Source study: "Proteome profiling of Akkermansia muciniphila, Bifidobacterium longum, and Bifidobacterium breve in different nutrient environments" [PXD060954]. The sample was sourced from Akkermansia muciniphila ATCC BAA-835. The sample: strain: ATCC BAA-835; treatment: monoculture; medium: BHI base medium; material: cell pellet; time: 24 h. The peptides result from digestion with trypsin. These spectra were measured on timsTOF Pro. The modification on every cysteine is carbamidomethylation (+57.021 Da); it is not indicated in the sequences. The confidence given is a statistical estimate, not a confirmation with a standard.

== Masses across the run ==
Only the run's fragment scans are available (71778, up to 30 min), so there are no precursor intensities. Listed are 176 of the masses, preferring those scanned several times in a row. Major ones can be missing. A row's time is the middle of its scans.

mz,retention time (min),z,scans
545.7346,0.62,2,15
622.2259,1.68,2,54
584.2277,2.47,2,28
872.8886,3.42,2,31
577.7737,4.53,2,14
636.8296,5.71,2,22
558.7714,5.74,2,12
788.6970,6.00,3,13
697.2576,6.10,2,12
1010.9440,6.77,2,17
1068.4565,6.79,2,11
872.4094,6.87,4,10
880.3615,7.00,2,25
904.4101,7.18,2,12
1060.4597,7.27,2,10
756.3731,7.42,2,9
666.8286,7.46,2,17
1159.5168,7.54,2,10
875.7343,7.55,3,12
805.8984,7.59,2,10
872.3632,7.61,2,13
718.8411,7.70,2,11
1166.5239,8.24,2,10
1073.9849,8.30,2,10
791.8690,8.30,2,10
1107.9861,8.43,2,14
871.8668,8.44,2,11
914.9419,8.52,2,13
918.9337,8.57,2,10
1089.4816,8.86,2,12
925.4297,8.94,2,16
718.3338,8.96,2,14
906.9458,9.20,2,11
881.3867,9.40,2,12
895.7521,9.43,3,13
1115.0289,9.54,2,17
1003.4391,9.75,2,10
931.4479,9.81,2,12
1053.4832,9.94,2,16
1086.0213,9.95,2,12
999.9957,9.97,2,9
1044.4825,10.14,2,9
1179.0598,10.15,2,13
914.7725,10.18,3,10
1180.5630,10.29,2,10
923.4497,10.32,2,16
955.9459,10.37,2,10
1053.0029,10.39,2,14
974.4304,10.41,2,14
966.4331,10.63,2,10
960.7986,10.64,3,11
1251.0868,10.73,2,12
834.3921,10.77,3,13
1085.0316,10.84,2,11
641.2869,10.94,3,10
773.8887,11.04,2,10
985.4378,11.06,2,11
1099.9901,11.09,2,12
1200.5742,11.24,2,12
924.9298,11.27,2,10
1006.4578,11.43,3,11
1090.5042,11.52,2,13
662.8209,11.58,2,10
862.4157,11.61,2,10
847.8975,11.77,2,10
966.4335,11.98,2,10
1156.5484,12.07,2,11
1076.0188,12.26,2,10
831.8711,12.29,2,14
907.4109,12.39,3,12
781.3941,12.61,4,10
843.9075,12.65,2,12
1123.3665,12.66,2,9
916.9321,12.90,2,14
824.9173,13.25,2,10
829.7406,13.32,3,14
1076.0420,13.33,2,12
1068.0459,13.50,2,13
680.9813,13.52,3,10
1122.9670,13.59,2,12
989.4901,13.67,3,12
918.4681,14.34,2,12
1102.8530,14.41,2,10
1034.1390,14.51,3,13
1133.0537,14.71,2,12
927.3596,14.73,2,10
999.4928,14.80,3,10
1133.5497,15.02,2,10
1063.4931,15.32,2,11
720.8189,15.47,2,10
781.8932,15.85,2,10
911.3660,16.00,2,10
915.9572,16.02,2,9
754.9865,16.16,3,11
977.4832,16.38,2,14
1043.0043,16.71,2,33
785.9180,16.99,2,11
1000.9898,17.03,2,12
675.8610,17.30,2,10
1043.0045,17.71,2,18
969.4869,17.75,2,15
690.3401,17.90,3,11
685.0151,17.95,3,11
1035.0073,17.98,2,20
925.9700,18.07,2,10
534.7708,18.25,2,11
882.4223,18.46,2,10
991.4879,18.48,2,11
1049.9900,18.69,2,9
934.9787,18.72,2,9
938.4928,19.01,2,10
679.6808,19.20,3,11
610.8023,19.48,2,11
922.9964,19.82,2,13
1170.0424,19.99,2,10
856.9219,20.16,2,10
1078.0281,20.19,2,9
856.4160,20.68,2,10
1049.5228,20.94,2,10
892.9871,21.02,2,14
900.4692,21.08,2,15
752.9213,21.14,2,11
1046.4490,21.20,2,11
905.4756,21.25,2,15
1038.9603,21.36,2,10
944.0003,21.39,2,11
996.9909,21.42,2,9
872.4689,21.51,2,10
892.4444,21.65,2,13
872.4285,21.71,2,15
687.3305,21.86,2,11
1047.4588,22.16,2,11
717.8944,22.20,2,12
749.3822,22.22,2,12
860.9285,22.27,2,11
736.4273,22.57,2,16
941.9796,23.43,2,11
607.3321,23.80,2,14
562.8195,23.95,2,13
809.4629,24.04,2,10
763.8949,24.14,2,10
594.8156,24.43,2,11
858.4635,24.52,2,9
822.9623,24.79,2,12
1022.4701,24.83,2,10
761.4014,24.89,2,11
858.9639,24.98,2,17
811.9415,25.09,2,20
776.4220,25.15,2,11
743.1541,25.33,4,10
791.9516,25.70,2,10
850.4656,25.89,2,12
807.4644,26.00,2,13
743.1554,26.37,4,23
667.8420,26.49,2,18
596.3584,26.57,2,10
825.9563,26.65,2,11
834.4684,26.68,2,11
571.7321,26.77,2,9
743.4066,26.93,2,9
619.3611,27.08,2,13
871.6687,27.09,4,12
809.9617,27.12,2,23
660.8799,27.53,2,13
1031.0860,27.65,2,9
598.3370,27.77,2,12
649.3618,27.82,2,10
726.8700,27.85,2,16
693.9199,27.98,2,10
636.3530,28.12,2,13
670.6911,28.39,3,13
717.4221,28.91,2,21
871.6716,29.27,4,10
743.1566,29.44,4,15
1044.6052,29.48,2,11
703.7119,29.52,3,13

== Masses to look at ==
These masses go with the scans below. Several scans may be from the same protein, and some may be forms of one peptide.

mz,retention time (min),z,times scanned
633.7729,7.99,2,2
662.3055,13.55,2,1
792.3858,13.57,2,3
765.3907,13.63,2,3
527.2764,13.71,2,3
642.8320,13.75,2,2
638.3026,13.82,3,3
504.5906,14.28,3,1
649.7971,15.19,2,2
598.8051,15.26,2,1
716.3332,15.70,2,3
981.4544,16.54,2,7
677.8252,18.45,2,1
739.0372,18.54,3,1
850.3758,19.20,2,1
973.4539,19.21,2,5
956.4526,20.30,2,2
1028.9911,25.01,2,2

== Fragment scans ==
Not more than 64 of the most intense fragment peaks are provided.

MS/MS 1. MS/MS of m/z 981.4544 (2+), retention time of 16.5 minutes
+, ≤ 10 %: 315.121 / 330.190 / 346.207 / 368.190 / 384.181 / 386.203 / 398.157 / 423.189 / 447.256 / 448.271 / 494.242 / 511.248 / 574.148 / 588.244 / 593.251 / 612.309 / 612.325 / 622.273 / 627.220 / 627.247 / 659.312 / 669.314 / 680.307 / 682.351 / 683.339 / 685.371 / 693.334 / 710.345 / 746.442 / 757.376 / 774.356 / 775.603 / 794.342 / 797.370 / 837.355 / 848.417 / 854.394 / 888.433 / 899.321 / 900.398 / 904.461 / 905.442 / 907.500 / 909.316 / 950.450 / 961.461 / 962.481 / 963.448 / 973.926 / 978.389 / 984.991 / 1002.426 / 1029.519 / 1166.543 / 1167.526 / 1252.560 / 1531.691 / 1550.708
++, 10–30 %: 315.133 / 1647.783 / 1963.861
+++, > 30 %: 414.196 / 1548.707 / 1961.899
Candidate peptides:
1) ADQVPAQSGM(ox)GFFYTGAAK 99%
Fragment assignments: [(1961.899, "parent"), (1548.707, "y15"), (414.196, "b4"), (1647.783, "y16"), (315.133, "b3"), (710.345, "b7"), (386.203, "a4"), (1531.691, "y15-NH3"), (757.376, "y7"), (511.248, "b5"), (447.256, "y5"), (1252.560, "y12"), (888.433, "y17^2+"), (961.461, "y9"), (797.370, "b8"), (346.207, "y4"), (693.334, "b7-NH3"), (904.461, "y8"), (588.244, "int PAQSGM(ox)"), (854.394, "b9"), (682.351, "a7")]

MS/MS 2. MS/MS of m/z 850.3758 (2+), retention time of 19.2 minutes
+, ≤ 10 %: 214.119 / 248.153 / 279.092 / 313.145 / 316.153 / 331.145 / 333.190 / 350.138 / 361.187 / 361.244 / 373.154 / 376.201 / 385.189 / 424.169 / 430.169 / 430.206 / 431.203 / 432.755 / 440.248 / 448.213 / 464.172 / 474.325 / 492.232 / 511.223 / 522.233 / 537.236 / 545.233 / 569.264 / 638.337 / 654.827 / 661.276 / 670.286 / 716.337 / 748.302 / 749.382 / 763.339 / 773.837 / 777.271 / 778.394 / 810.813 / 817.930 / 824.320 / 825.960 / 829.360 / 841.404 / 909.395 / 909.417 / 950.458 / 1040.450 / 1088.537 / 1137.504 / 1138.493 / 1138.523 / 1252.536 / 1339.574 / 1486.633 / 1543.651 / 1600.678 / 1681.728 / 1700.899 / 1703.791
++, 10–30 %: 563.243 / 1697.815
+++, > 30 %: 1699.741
Candidate peptides:
1) VGGFSDPMCDCLLTK 99%
Fragment assignments: [(1699.741, "parent"), (563.243, "b6"), (1543.651, "y13"), (1137.504, "y9"), (1600.678, "y14"), (545.233, "b6-H2O"), (569.264, "y9^2+"), (670.286, "y11^2+"), (333.190, "a4"), (1486.633, "y12"), (777.271, "int PMCDCL"), (474.325, "y4"), (1339.574, "y11"), (909.417, "y7"), (361.187, "b4"), (1252.536, "y10"), (430.206, "b5-H2O"), (448.213, "b5"), (361.244, "y3"), (214.119, "b3"), (1040.450, "y8"), (749.382, "y6"), (661.276, "y11-H2O^2+")]

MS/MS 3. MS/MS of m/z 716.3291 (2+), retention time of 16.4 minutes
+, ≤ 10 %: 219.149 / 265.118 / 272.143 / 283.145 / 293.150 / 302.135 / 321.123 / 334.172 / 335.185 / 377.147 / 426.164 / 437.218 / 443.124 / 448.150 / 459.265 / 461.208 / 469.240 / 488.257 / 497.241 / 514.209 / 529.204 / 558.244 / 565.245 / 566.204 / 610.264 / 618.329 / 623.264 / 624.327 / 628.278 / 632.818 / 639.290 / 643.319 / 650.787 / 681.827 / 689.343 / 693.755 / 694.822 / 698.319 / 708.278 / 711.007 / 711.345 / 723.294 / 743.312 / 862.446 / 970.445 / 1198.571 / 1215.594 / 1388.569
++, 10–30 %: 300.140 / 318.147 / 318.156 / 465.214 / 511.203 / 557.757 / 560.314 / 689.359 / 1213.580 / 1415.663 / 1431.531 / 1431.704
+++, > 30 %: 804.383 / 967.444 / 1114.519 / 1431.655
Candidate peptides:
1) MSVFYDETGAVGR 99%
Fragment assignments: [(1431.655, "parent"), (804.383, "y8"), (967.444, "y9"), (1114.519, "y10"), (300.140, "b3-H2O"), (1213.580, "y11"), (465.214, "b4"), (689.359, "y7"), (557.757, "y10^2+"), (560.314, "y6"), (318.147, "b3"), (437.218, "a4"), (459.265, "y5"), (628.278, "b5"), (610.264, "b5-H2O"), (426.164, "int FYD"), (497.241, "int SVFY"), (743.312, "b6")]

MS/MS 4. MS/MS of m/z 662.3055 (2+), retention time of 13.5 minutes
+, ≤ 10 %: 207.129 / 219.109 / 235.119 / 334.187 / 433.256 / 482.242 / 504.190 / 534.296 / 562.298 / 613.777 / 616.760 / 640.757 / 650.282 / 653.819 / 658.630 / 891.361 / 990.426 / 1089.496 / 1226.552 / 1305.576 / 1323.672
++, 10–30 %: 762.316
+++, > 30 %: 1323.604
Candidate peptides:
1) PHVVEPSAGCDR 90%
Fragment assignments: [(1323.604, "parent"), (762.316, "y7"), (1226.552, "y11"), (990.426, "y9"), (562.298, "b5"), (1089.496, "y10"), (334.187, "b3"), (613.777, "y11^2+"), (235.119, "b2"), (891.361, "y8"), (433.256, "b4")]

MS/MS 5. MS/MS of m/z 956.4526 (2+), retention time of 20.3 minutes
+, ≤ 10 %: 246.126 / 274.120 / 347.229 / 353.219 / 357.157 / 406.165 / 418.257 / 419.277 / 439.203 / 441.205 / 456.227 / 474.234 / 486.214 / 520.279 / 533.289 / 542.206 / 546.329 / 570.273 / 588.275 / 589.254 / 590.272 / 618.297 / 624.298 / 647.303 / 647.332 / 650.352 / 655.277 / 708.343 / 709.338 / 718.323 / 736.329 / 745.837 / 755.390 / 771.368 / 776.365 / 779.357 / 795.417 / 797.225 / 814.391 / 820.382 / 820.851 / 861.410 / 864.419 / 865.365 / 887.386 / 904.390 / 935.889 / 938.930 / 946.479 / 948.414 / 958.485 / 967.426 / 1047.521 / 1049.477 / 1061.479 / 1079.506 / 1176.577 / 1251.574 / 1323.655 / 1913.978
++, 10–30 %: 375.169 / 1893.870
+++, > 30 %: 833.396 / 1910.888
Candidate peptides:
1) CITVDFETLGENDASLK 99%
Fragment assignments: [(833.396, "y8"), (375.169, "b3"), (946.479, "y9"), (589.254, "b5"), (865.365, "b7"), (246.126, "a2"), (456.227, "b4-H2O"), (736.329, "b6"), (274.120, "b2"), (718.323, "b6-H2O"), (776.365, "y7"), (357.157, "b3-H2O"), (647.332, "y6"), (533.289, "y5"), (1079.506, "b9"), (347.229, "y3"), (1047.521, "y10"), (1176.577, "y11"), (1323.655, "y12"), (418.257, "y4"), (948.414, "b8-H2O"), (474.234, "b4"), (1061.479, "b9-H2O")]

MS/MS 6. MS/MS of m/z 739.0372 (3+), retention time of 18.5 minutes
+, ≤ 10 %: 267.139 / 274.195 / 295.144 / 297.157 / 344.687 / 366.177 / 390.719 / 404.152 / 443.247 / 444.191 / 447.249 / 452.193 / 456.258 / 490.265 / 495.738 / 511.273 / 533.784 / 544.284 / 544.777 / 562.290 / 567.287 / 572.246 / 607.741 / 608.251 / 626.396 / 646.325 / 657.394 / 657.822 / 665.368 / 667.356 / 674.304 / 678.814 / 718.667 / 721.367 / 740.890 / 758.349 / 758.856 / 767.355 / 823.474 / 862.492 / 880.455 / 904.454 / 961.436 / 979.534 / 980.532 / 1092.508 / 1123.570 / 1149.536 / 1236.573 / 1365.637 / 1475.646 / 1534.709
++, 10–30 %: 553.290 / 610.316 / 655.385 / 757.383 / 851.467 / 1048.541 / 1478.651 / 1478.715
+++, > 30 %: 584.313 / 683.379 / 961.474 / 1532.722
Compared with scan 1, the neutral mass is about 253.20 Da heavier. The peaks in common include scan 1's y5, y7, y8 and y9.
Candidate peptides:
1) LRADQVPAQSGMGFFYTGAAK 99%
Fragment assignments: [(683.379, "b6"), (961.474, "y9"), (1532.722, "y15"), (584.313, "b5"), (757.383, "y7"), (851.467, "b8"), (655.385, "a6"), (610.316, "y6"), (1048.541, "b10-H2O"), (553.290, "b11-H2O^2+"), (562.290, "b11^2+"), (904.454, "y8"), (1123.570, "b11"), (533.784, "b10^2+"), (1236.573, "y12"), (456.258, "b4"), (758.856, "y15-NH3^2+ M+1"), (1149.536, "y11"), (390.719, "b7^2+"), (297.157, "int PAQ"), (447.249, "y5"), (758.349, "y15-NH3^2+"), (490.265, "b9^2+"), (1092.508, "y10"), (567.287, "b5-NH3"), (979.534, "b9"), (665.368, "b6-H2O"), (295.144, "int FF"), (572.246, "int PAQSGM"), (674.304, "y13-NH3^2+"), (823.474, "a8")]

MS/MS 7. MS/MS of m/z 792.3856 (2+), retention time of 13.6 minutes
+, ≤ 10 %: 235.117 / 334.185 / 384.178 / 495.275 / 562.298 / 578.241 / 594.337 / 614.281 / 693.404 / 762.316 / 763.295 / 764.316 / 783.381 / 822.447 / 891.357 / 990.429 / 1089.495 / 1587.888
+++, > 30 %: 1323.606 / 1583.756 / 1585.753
Against scan 4, this peptide measures about 260.16 Da heavier. Shared peaks include scan 4's y7, y8, y9 and y10. Moved by the same mass: scan 4's b2 to 495.275 (b4 here), b3 to 594.337 (b5 here), b4 to 693.404 (b6 here), b5 to 822.447 (b7 here).
Candidate peptides:
1) FIPHVVEPSAGCDR 90%
Fragment assignments: [(1583.756, "parent"), (1323.606, "y12"), (762.316, "y7"), (990.429, "y9"), (594.337, "b5"), (891.357, "y8"), (1089.495, "y10"), (822.447, "b7"), (562.298, "int PHVVE"), (693.404, "b6"), (235.117, "int PH"), (495.275, "b4"), (783.381, "parent-H2O^2+"), (334.185, "int PHV")]

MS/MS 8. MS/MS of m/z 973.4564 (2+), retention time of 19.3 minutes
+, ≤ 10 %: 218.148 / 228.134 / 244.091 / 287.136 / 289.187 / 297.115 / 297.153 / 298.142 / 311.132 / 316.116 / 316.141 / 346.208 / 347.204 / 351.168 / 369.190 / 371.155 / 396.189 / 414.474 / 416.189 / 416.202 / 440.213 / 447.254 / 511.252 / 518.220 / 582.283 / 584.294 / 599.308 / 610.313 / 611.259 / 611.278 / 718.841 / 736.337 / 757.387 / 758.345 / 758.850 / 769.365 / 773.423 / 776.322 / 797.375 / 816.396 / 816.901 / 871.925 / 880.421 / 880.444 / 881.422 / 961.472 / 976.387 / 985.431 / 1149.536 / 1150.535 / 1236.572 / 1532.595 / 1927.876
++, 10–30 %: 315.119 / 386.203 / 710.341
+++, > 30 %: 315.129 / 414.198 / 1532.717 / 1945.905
Compared with scan 1, this peptide measures about 16.00 Da lighter. The peaks in common include scan 1's b4, b5, b7, b8, y4, y5, y7 and y9. Shifted by that mass, divided by the ion's charge: that scan's y12 to 1236.572, y15 to 1532.717, y17^2+ to 880.421.
Candidate peptides:
1) ADQVPAQSGMGFFYTGAAK 99%
Fragment assignments: [(1532.717, "y15"), (1945.905, "parent"), (315.129, "b3"), (414.198, "b4"), (710.341, "b7"), (386.203, "a4"), (816.901, "y16^2+ M+1"), (961.472, "y9"), (757.387, "y7"), (610.313, "y6"), (816.396, "y16^2+"), (447.254, "y5"), (797.375, "b8"), (985.431, "b10"), (582.283, "b6"), (1236.572, "y12"), (297.153, "int PAQ"), (440.213, "int DQVP"), (871.925, "y17-NH3^2+"), (228.134, "int QV"), (297.115, "b3-H2O"), (758.850, "y15-NH3^2+ M+1"), (244.091, "int DQ"), (346.208, "y4"), (880.421, "y17^2+"), (1149.536, "y11"), (396.189, "b4-H2O"), (758.345, "y15-NH3^2+"), (511.252, "b5"), (289.187, "y3"), (218.148, "y2"), (287.136, "a3")]

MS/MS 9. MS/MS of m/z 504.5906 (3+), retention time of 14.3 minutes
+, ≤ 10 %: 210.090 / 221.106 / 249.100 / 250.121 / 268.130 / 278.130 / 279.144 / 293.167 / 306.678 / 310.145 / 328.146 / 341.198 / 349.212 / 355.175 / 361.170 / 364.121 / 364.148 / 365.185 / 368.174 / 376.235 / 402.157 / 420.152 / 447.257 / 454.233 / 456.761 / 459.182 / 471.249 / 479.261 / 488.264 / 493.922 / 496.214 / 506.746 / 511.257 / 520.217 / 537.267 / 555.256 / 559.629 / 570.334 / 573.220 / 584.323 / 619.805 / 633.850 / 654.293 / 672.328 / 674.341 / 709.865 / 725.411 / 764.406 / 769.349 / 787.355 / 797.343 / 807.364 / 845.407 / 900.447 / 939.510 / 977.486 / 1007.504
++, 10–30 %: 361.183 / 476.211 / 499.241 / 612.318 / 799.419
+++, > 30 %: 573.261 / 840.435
Candidate peptides:
1) (pyro)-EHIHILDVPDGER 55%
2) (pyro)-EHIHLLDVPDGER 20%
The I/L forms fit the peaks equally well.
Fragment assignments (best match): [(573.261, "y5"), (840.435, "b7"), (499.241, "b4"), (476.211, "y4"), (612.318, "b5"), (361.183, "y3"), (787.355, "y7"), (672.328, "y6"), (479.261, "int HILD"), (471.249, "a4"), (249.100, "b2"), (725.411, "b6"), (900.447, "y8"), (459.182, "y4-NH3"), (939.510, "b8"), (769.349, "y7-H2O"), (250.121, "b4^2+"), (555.256, "y5-H2O"), (221.106, "a2"), (278.130, "y5-H2O^2+")]

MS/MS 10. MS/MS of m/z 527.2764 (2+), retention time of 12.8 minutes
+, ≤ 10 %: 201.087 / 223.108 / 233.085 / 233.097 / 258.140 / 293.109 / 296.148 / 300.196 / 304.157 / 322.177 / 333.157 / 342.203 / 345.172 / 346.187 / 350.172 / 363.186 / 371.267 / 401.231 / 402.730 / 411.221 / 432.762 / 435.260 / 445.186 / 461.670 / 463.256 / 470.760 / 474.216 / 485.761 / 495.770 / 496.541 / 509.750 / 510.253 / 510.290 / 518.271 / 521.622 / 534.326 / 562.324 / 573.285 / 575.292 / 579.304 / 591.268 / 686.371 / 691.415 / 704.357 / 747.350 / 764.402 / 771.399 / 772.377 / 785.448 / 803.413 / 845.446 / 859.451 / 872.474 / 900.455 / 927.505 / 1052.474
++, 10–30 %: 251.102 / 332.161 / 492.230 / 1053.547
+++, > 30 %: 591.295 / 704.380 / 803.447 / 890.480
Candidate peptides:
1) YSVLVESEK 99%
Fragment assignments: [(704.380, "y6"), (803.447, "y7"), (591.295, "y5"), (890.480, "y8"), (492.230, "y4"), (1053.547, "parent"), (332.161, "b3-H2O"), (251.102, "b2"), (350.172, "b3"), (474.216, "y4-H2O"), (223.108, "a2"), (363.186, "y3"), (435.260, "a4"), (463.256, "b4"), (342.203, "int LVE"), (518.271, "parent-H2O^2+"), (258.140, "y2-H2O"), (345.172, "y3-H2O"), (872.474, "y8-H2O"), (534.326, "a5"), (322.177, "a3"), (562.324, "b5"), (686.371, "y6-H2O"), (785.448, "y7-H2O"), (296.148, "y5^2+"), (573.285, "y5-H2O")]

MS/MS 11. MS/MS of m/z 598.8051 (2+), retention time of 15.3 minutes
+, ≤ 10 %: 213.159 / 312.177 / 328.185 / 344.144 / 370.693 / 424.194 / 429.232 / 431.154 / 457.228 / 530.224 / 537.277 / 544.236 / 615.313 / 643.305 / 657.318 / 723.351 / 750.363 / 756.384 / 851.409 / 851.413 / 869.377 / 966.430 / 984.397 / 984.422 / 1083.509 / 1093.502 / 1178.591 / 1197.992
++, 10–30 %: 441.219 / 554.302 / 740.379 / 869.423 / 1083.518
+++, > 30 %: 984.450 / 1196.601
Candidate peptides:
1) LVDEWLEHR 99%
Fragment assignments: [(1196.601, "parent"), (984.450, "y7"), (554.302, "y4"), (740.379, "y5"), (1083.518, "y8"), (869.423, "y6"), (441.219, "y3"), (312.177, "y2"), (328.185, "b3"), (457.228, "b4"), (643.305, "b5"), (615.313, "a5"), (966.430, "y7-H2O"), (544.236, "int DEWL"), (537.277, "y4-NH3"), (756.384, "b6"), (370.693, "y5^2+"), (723.351, "y5-NH3"), (431.154, "int DEW"), (851.413, "y6-H2O"), (213.159, "b2"), (344.144, "int VDE"), (429.232, "a4"), (530.224, "int VDEW"), (424.194, "y3-NH3")]

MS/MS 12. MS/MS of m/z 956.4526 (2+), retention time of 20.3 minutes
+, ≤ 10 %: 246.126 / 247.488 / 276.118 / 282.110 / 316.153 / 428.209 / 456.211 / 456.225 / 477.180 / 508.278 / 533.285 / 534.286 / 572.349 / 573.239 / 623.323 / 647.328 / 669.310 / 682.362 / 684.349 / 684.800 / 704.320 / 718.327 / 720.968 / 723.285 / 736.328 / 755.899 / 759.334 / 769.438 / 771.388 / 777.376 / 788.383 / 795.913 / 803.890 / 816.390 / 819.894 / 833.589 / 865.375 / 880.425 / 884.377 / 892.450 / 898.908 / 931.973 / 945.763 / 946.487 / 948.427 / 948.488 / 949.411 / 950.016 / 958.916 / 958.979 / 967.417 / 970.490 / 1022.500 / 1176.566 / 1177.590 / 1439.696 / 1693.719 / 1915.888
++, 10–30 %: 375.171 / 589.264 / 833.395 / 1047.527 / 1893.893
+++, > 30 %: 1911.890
Same precursor as scan 5 and at about the same time. Recurring here: scan 5's b6, b7, y5, y6, y8, y9, y10 and y11.
Candidate peptides:
1) CITVDFETLGENDASLK 99%
Fragment assignments: [(1911.890, "parent"), (833.395, "y8"), (375.171, "b3"), (1047.527, "y10"), (589.264, "b5"), (456.225, "b4-H2O"), (647.328, "y6"), (819.894, "y15^2+"), (736.328, "b6"), (865.375, "b7"), (1176.566, "y11"), (718.327, "b6-H2O"), (246.126, "a2"), (946.487, "y9"), (533.285, "y5")]

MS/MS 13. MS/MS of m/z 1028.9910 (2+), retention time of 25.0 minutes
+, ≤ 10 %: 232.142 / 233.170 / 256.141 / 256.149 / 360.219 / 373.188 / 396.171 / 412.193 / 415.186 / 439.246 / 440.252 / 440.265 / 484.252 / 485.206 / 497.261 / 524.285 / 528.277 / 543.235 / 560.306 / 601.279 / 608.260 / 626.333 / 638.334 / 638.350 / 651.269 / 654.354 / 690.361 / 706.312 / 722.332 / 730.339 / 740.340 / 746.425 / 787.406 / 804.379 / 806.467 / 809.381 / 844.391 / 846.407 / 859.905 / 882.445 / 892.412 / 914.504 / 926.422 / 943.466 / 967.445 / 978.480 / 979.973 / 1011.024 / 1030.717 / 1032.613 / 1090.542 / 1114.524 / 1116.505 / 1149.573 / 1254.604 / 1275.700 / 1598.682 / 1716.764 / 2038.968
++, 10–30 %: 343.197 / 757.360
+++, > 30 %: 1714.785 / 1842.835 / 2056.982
Compared with scan 3, the neutral mass is about 625.32 Da heavier. The peaks in common include scan 3's y6, y8, y9 and y10. Moved by the same mass: scan 3's b3 to 943.466 (b8 here), b4 to 1090.542 (b9 here).
Candidate peptides:
1) TLQPWMSVFYDETGAVGR 99%
Fragment assignments: [(2056.982, "parent"), (1842.835, "y16"), (1714.785, "y15"), (343.197, "b3"), (757.360, "b6"), (804.379, "y8"), (943.466, "b8"), (626.333, "b5"), (978.480, "y17^2+"), (967.445, "y9"), (440.252, "b4"), (844.391, "b7"), (560.306, "y6"), (1090.542, "b9"), (740.340, "b6-NH3"), (543.235, "int QPWM"), (1114.524, "y10"), (601.279, "int PWMSV"), (232.142, "y2"), (809.381, "y14^2+")]

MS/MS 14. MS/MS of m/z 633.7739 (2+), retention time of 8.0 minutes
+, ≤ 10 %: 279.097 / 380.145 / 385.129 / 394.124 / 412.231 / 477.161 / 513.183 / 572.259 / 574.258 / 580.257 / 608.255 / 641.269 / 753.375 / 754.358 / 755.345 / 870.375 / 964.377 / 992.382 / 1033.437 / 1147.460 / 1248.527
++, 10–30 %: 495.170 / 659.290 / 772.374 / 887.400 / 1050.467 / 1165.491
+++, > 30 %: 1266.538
Candidate peptides:
1) TDYDLSCHQK 99%
Fragment assignments: [(1266.538, "parent"), (1050.467, "y8"), (659.290, "y5"), (887.400, "y7"), (772.374, "y6"), (495.170, "b4"), (1165.491, "y9"), (572.259, "y4"), (412.231, "y3"), (580.257, "a5"), (279.097, "int DY"), (992.382, "b8"), (380.145, "b3"), (755.345, "y6-NH3"), (394.124, "int DYD"), (608.255, "b5"), (477.161, "b4-H2O"), (513.183, "int SCHQ"), (1033.437, "y8-NH3"), (870.375, "y7-NH3"), (754.358, "y6-H2O"), (385.129, "int SCH"), (964.377, "a8")]

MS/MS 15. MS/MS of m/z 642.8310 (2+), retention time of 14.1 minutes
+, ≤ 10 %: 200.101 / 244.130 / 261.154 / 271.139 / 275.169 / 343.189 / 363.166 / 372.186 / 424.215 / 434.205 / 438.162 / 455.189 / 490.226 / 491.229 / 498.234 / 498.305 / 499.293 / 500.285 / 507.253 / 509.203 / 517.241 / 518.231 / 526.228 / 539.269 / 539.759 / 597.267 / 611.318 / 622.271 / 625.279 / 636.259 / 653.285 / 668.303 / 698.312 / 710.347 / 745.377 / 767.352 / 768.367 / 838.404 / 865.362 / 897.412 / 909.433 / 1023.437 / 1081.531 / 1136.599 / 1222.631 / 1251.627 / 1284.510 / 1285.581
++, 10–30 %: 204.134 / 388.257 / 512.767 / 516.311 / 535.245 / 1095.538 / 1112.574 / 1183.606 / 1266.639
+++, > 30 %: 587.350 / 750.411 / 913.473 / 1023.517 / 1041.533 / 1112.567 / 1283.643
Candidate peptides:
1) TAAQYYAQLAGK 99%
Fragment assignments: [(750.411, "y7"), (913.473, "y8"), (587.350, "y6"), (1041.533, "y9"), (1112.574, "y10"), (535.245, "b5"), (1095.538, "y10-NH3"), (516.311, "y5"), (512.767, "y9-NH3^2+"), (388.257, "y4"), (1183.606, "y11"), (204.134, "y2"), (372.186, "b4"), (200.101, "int AQ"), (507.253, "a5"), (517.241, "b5-H2O"), (526.228, "int AQYY"), (363.166, "int AQY"), (499.293, "y5-NH3"), (698.312, "b6"), (434.205, "int AAQY"), (271.139, "int AAQ"), (1081.531, "b10"), (518.231, "b5-NH3"), (275.169, "y3"), (244.130, "b3"), (897.412, "b8"), (455.189, "int QYY")]

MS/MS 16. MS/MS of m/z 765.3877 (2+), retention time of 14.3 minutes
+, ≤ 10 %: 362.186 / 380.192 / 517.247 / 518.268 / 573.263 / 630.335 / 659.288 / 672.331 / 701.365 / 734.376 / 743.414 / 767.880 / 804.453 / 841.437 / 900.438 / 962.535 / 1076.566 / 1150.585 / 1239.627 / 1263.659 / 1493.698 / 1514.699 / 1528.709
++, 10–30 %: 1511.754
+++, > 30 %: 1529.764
Candidate peptides:
1) EHIHILDVPDGER 60%
2) EHIHLLDVPDGER 35%
The I/L forms fit the peaks equally well.
Fragment assignments (best match): [(1529.764, "parent"), (380.192, "b3"), (1263.659, "y11"), (672.331, "y6"), (1150.585, "y10"), (630.335, "b5"), (573.263, "y5"), (517.247, "b4"), (900.438, "y8"), (362.186, "b3-H2O"), (743.414, "b6")]

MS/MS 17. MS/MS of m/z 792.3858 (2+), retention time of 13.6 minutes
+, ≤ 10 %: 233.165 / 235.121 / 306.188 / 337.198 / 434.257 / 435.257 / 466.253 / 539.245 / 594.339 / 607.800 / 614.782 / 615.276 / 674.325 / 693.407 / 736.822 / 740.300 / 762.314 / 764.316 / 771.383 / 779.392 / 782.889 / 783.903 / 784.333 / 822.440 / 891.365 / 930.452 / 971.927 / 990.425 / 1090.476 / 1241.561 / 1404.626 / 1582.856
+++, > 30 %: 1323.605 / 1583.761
Same precursor as scan 7 and at about the same time. The peaks in common include that scan's b5, b6, b7, y7, y8, y9 and y12.
Candidate peptides:
1) FIPHVVEPSAGCDR 90%
Fragment assignments: [(1583.761, "parent"), (1323.605, "y12"), (990.425, "y9"), (762.314, "y7"), (693.407, "b6"), (891.365, "y8"), (594.339, "b5"), (233.165, "a2"), (822.440, "b7")]

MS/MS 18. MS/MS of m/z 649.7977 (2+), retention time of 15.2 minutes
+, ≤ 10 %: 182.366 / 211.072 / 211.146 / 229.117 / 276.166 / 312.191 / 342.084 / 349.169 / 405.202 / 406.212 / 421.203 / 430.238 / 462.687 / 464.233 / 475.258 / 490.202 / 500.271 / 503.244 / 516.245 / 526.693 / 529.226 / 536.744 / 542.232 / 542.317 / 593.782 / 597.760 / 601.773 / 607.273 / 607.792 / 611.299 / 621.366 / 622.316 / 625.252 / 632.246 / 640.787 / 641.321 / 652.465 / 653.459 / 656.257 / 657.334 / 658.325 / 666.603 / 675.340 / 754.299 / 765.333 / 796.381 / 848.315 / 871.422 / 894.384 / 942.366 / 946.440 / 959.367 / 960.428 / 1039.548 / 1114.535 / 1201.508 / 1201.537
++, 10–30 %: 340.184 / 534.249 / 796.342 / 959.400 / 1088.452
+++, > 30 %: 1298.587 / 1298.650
Candidate peptides:
1) PLEYFDEETR 99%
Fragment assignments: [(1298.587, "parent"), (959.400, "y7"), (796.342, "y6"), (1088.452, "y8"), (340.184, "b3"), (534.249, "y4"), (503.244, "b4"), (1201.537, "y9"), (312.191, "a3"), (640.787, "parent-H2O^2+"), (211.146, "b2"), (765.333, "b6"), (276.166, "y2"), (632.246, "y5-NH3"), (516.245, "y4-H2O"), (405.202, "y3"), (942.366, "y7-NH3"), (894.384, "b7")]

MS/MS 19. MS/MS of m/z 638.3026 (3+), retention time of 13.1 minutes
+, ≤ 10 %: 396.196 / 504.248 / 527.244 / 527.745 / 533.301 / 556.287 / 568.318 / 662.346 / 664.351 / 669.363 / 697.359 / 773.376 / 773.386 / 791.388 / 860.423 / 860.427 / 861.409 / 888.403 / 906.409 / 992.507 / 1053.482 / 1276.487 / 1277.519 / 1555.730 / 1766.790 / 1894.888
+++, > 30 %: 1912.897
Candidate peptides:
1) GSGRPLEYFDEETREK 99%
Fragment assignments: [(1912.897, "parent"), (697.359, "b7"), (906.409, "y7"), (860.427, "b8"), (791.388, "y6"), (533.301, "y4"), (568.318, "b6"), (662.346, "y5"), (773.376, "y6-H2O"), (1766.790, "b15"), (1555.730, "y12"), (669.363, "a7"), (527.745, "y8^2+ M+1"), (1053.482, "y8"), (504.248, "b9^2+"), (396.196, "y6^2+"), (527.244, "y8^2+"), (888.403, "y7-H2O")]

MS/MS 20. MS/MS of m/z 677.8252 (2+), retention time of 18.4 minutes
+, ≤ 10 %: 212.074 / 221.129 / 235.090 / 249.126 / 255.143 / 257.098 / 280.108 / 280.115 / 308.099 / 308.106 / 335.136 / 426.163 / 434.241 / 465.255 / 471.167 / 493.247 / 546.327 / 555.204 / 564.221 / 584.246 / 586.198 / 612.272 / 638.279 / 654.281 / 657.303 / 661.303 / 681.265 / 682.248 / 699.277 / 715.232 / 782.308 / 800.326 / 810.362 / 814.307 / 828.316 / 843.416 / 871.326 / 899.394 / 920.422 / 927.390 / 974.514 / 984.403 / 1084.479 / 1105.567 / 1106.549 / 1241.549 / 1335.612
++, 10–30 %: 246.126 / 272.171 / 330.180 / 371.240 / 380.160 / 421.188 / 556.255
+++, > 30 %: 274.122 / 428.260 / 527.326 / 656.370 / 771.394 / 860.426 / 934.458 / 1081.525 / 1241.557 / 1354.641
Candidate peptides:
1) LCFYDEVGVPR 99%
Fragment assignments: [(1354.641, "parent"), (1081.525, "y9"), (771.394, "y7"), (934.458, "y8"), (1241.557, "y10"), (428.260, "y4"), (527.326, "y5"), (274.122, "b2"), (656.370, "y6"), (421.188, "b3"), (272.171, "y2"), (371.240, "y3"), (556.255, "a4"), (246.126, "a2"), (699.277, "b5"), (828.316, "b6"), (280.108, "int CF-CO"), (471.167, "int CFY"), (584.246, "b4"), (586.198, "int CFYD"), (984.403, "b8"), (927.390, "b7"), (426.163, "int FYD"), (681.265, "b5-H2O"), (255.143, "y2-NH3"), (308.106, "int CF"), (555.204, "int FYDE"), (899.394, "a7"), (612.272, "y10-H2O^2+"), (800.326, "a6")]

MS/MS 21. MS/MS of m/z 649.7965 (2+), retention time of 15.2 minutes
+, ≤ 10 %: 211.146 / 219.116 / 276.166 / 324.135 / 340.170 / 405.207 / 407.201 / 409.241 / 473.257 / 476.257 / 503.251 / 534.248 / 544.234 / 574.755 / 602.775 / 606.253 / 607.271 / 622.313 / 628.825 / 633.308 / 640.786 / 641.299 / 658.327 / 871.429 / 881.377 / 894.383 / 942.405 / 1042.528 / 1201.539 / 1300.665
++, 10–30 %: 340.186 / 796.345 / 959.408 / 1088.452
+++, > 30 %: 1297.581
The same precursor as scan 18 and at about the same time. Recurring here: scan 18's b7, y2, y3, y4, y6, y7, y8 and y9.
Candidate peptides:
1) PLEYFDEETR 99%
Fragment assignments: [(1088.452, "y8"), (796.345, "y6"), (959.408, "y7"), (340.186, "b3"), (503.251, "b4"), (534.248, "y4"), (640.786, "parent-H2O^2+"), (276.166, "y2"), (405.207, "y3"), (1201.539, "y9"), (894.383, "b7"), (211.146, "b2")]

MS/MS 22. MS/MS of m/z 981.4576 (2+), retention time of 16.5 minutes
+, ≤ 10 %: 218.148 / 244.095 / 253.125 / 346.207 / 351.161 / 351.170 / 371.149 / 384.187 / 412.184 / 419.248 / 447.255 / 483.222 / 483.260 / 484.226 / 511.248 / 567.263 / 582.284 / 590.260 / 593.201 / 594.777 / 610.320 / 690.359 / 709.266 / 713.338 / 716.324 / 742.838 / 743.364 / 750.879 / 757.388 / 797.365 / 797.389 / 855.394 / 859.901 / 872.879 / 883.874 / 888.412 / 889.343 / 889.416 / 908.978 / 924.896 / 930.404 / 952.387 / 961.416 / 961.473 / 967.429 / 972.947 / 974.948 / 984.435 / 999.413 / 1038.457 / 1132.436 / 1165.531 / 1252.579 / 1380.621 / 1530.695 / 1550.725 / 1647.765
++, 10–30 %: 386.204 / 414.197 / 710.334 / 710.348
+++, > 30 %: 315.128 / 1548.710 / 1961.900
The same precursor as scan 1 and at about the same time. Recurring here: that scan's y4, y5, y7, y9, y12, y15, y16 and y17^2+.
Candidate peptides:
1) ADQVPAQSGM(ox)GFFYTGAAK 99%
Fragment assignments: [(1961.900, "parent"), (1548.710, "y15"), (315.128, "b3"), (414.197, "b4"), (386.204, "a4"), (710.348, "b7"), (1647.765, "y16"), (610.320, "y6"), (1530.695, "y15-H2O"), (582.284, "b6"), (757.388, "y7"), (447.255, "y5"), (1165.531, "y11"), (511.248, "b5"), (1380.621, "y13"), (972.947, "parent-NH3^2+"), (961.473, "y9"), (1252.579, "y12"), (888.412, "y17^2+"), (797.389, "b8"), (412.184, "int FYT"), (218.148, "y2"), (346.207, "y4"), (384.187, "int PAQS")]

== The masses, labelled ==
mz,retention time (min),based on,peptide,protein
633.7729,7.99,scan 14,TDYDLSCHQK,glycine--tRNA ligase (B2UMN6)
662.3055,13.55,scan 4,PHVVEPSAGCDR,glycine--tRNA ligase (B2UMN6)
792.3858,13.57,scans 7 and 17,FIPHVVEPSAGCDR,glycine--tRNA ligase (B2UMN6)
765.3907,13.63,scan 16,EHIHILDVPDGER (I or L uncertain),glycine--tRNA ligase (B2UMN6)
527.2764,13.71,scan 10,YSVLVESEK,glycine--tRNA ligase (B2UMN6)
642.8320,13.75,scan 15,TAAQYYAQLAGK,glycine--tRNA ligase (B2UMN6)
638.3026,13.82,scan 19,GSGRPLEYFDEETREK,glycine--tRNA ligase (B2UMN6)
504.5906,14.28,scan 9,(pyro)-EHIHILDVPDGER (uncertain),"glycine--tRNA ligase (B2UMN6), if the peptide is right"
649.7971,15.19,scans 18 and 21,PLEYFDEETR,glycine--tRNA ligase (B2UMN6)
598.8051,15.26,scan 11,LVDEWLEHR,glycine--tRNA ligase (B2UMN6)
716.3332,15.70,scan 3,MSVFYDETGAVGR,glycine--tRNA ligase (B2UMN6)
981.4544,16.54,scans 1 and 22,ADQVPAQSGM(ox)GFFYTGAAK,glycine--tRNA ligase (B2UMN6)
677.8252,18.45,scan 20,LCFYDEVGVPR,glycine--tRNA ligase (B2UMN6)
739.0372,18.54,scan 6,LRADQVPAQSGMGFFYTGAAK,glycine--tRNA ligase (B2UMN6)
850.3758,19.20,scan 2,VGGFSDPMCDCLLTK,glycine--tRNA ligase (B2UMN6)
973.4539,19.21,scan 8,ADQVPAQSGMGFFYTGAAK,glycine--tRNA ligase (B2UMN6)
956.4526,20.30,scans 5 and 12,CITVDFETLGENDASLK,glycine--tRNA ligase (B2UMN6)
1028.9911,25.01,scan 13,TLQPWMSVFYDETGAVGR,glycine--tRNA ligase (B2UMN6)

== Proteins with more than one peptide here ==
- Scans 1, 2, 3, 4, 5, 6, 7, 8, 10, 11, 12, 13, 14, 15, 16, 17, 18, 19, 20, 21 and 22: 16 peptides of glycine--tRNA ligase (Amuc_1774, B2UMN6). These scans cover residues 87-101, 104-124, 135-143, 151-162, 289-321, 349-388, 449-466 and 479-495 of its 525 residues. Scan 9 may belong here too.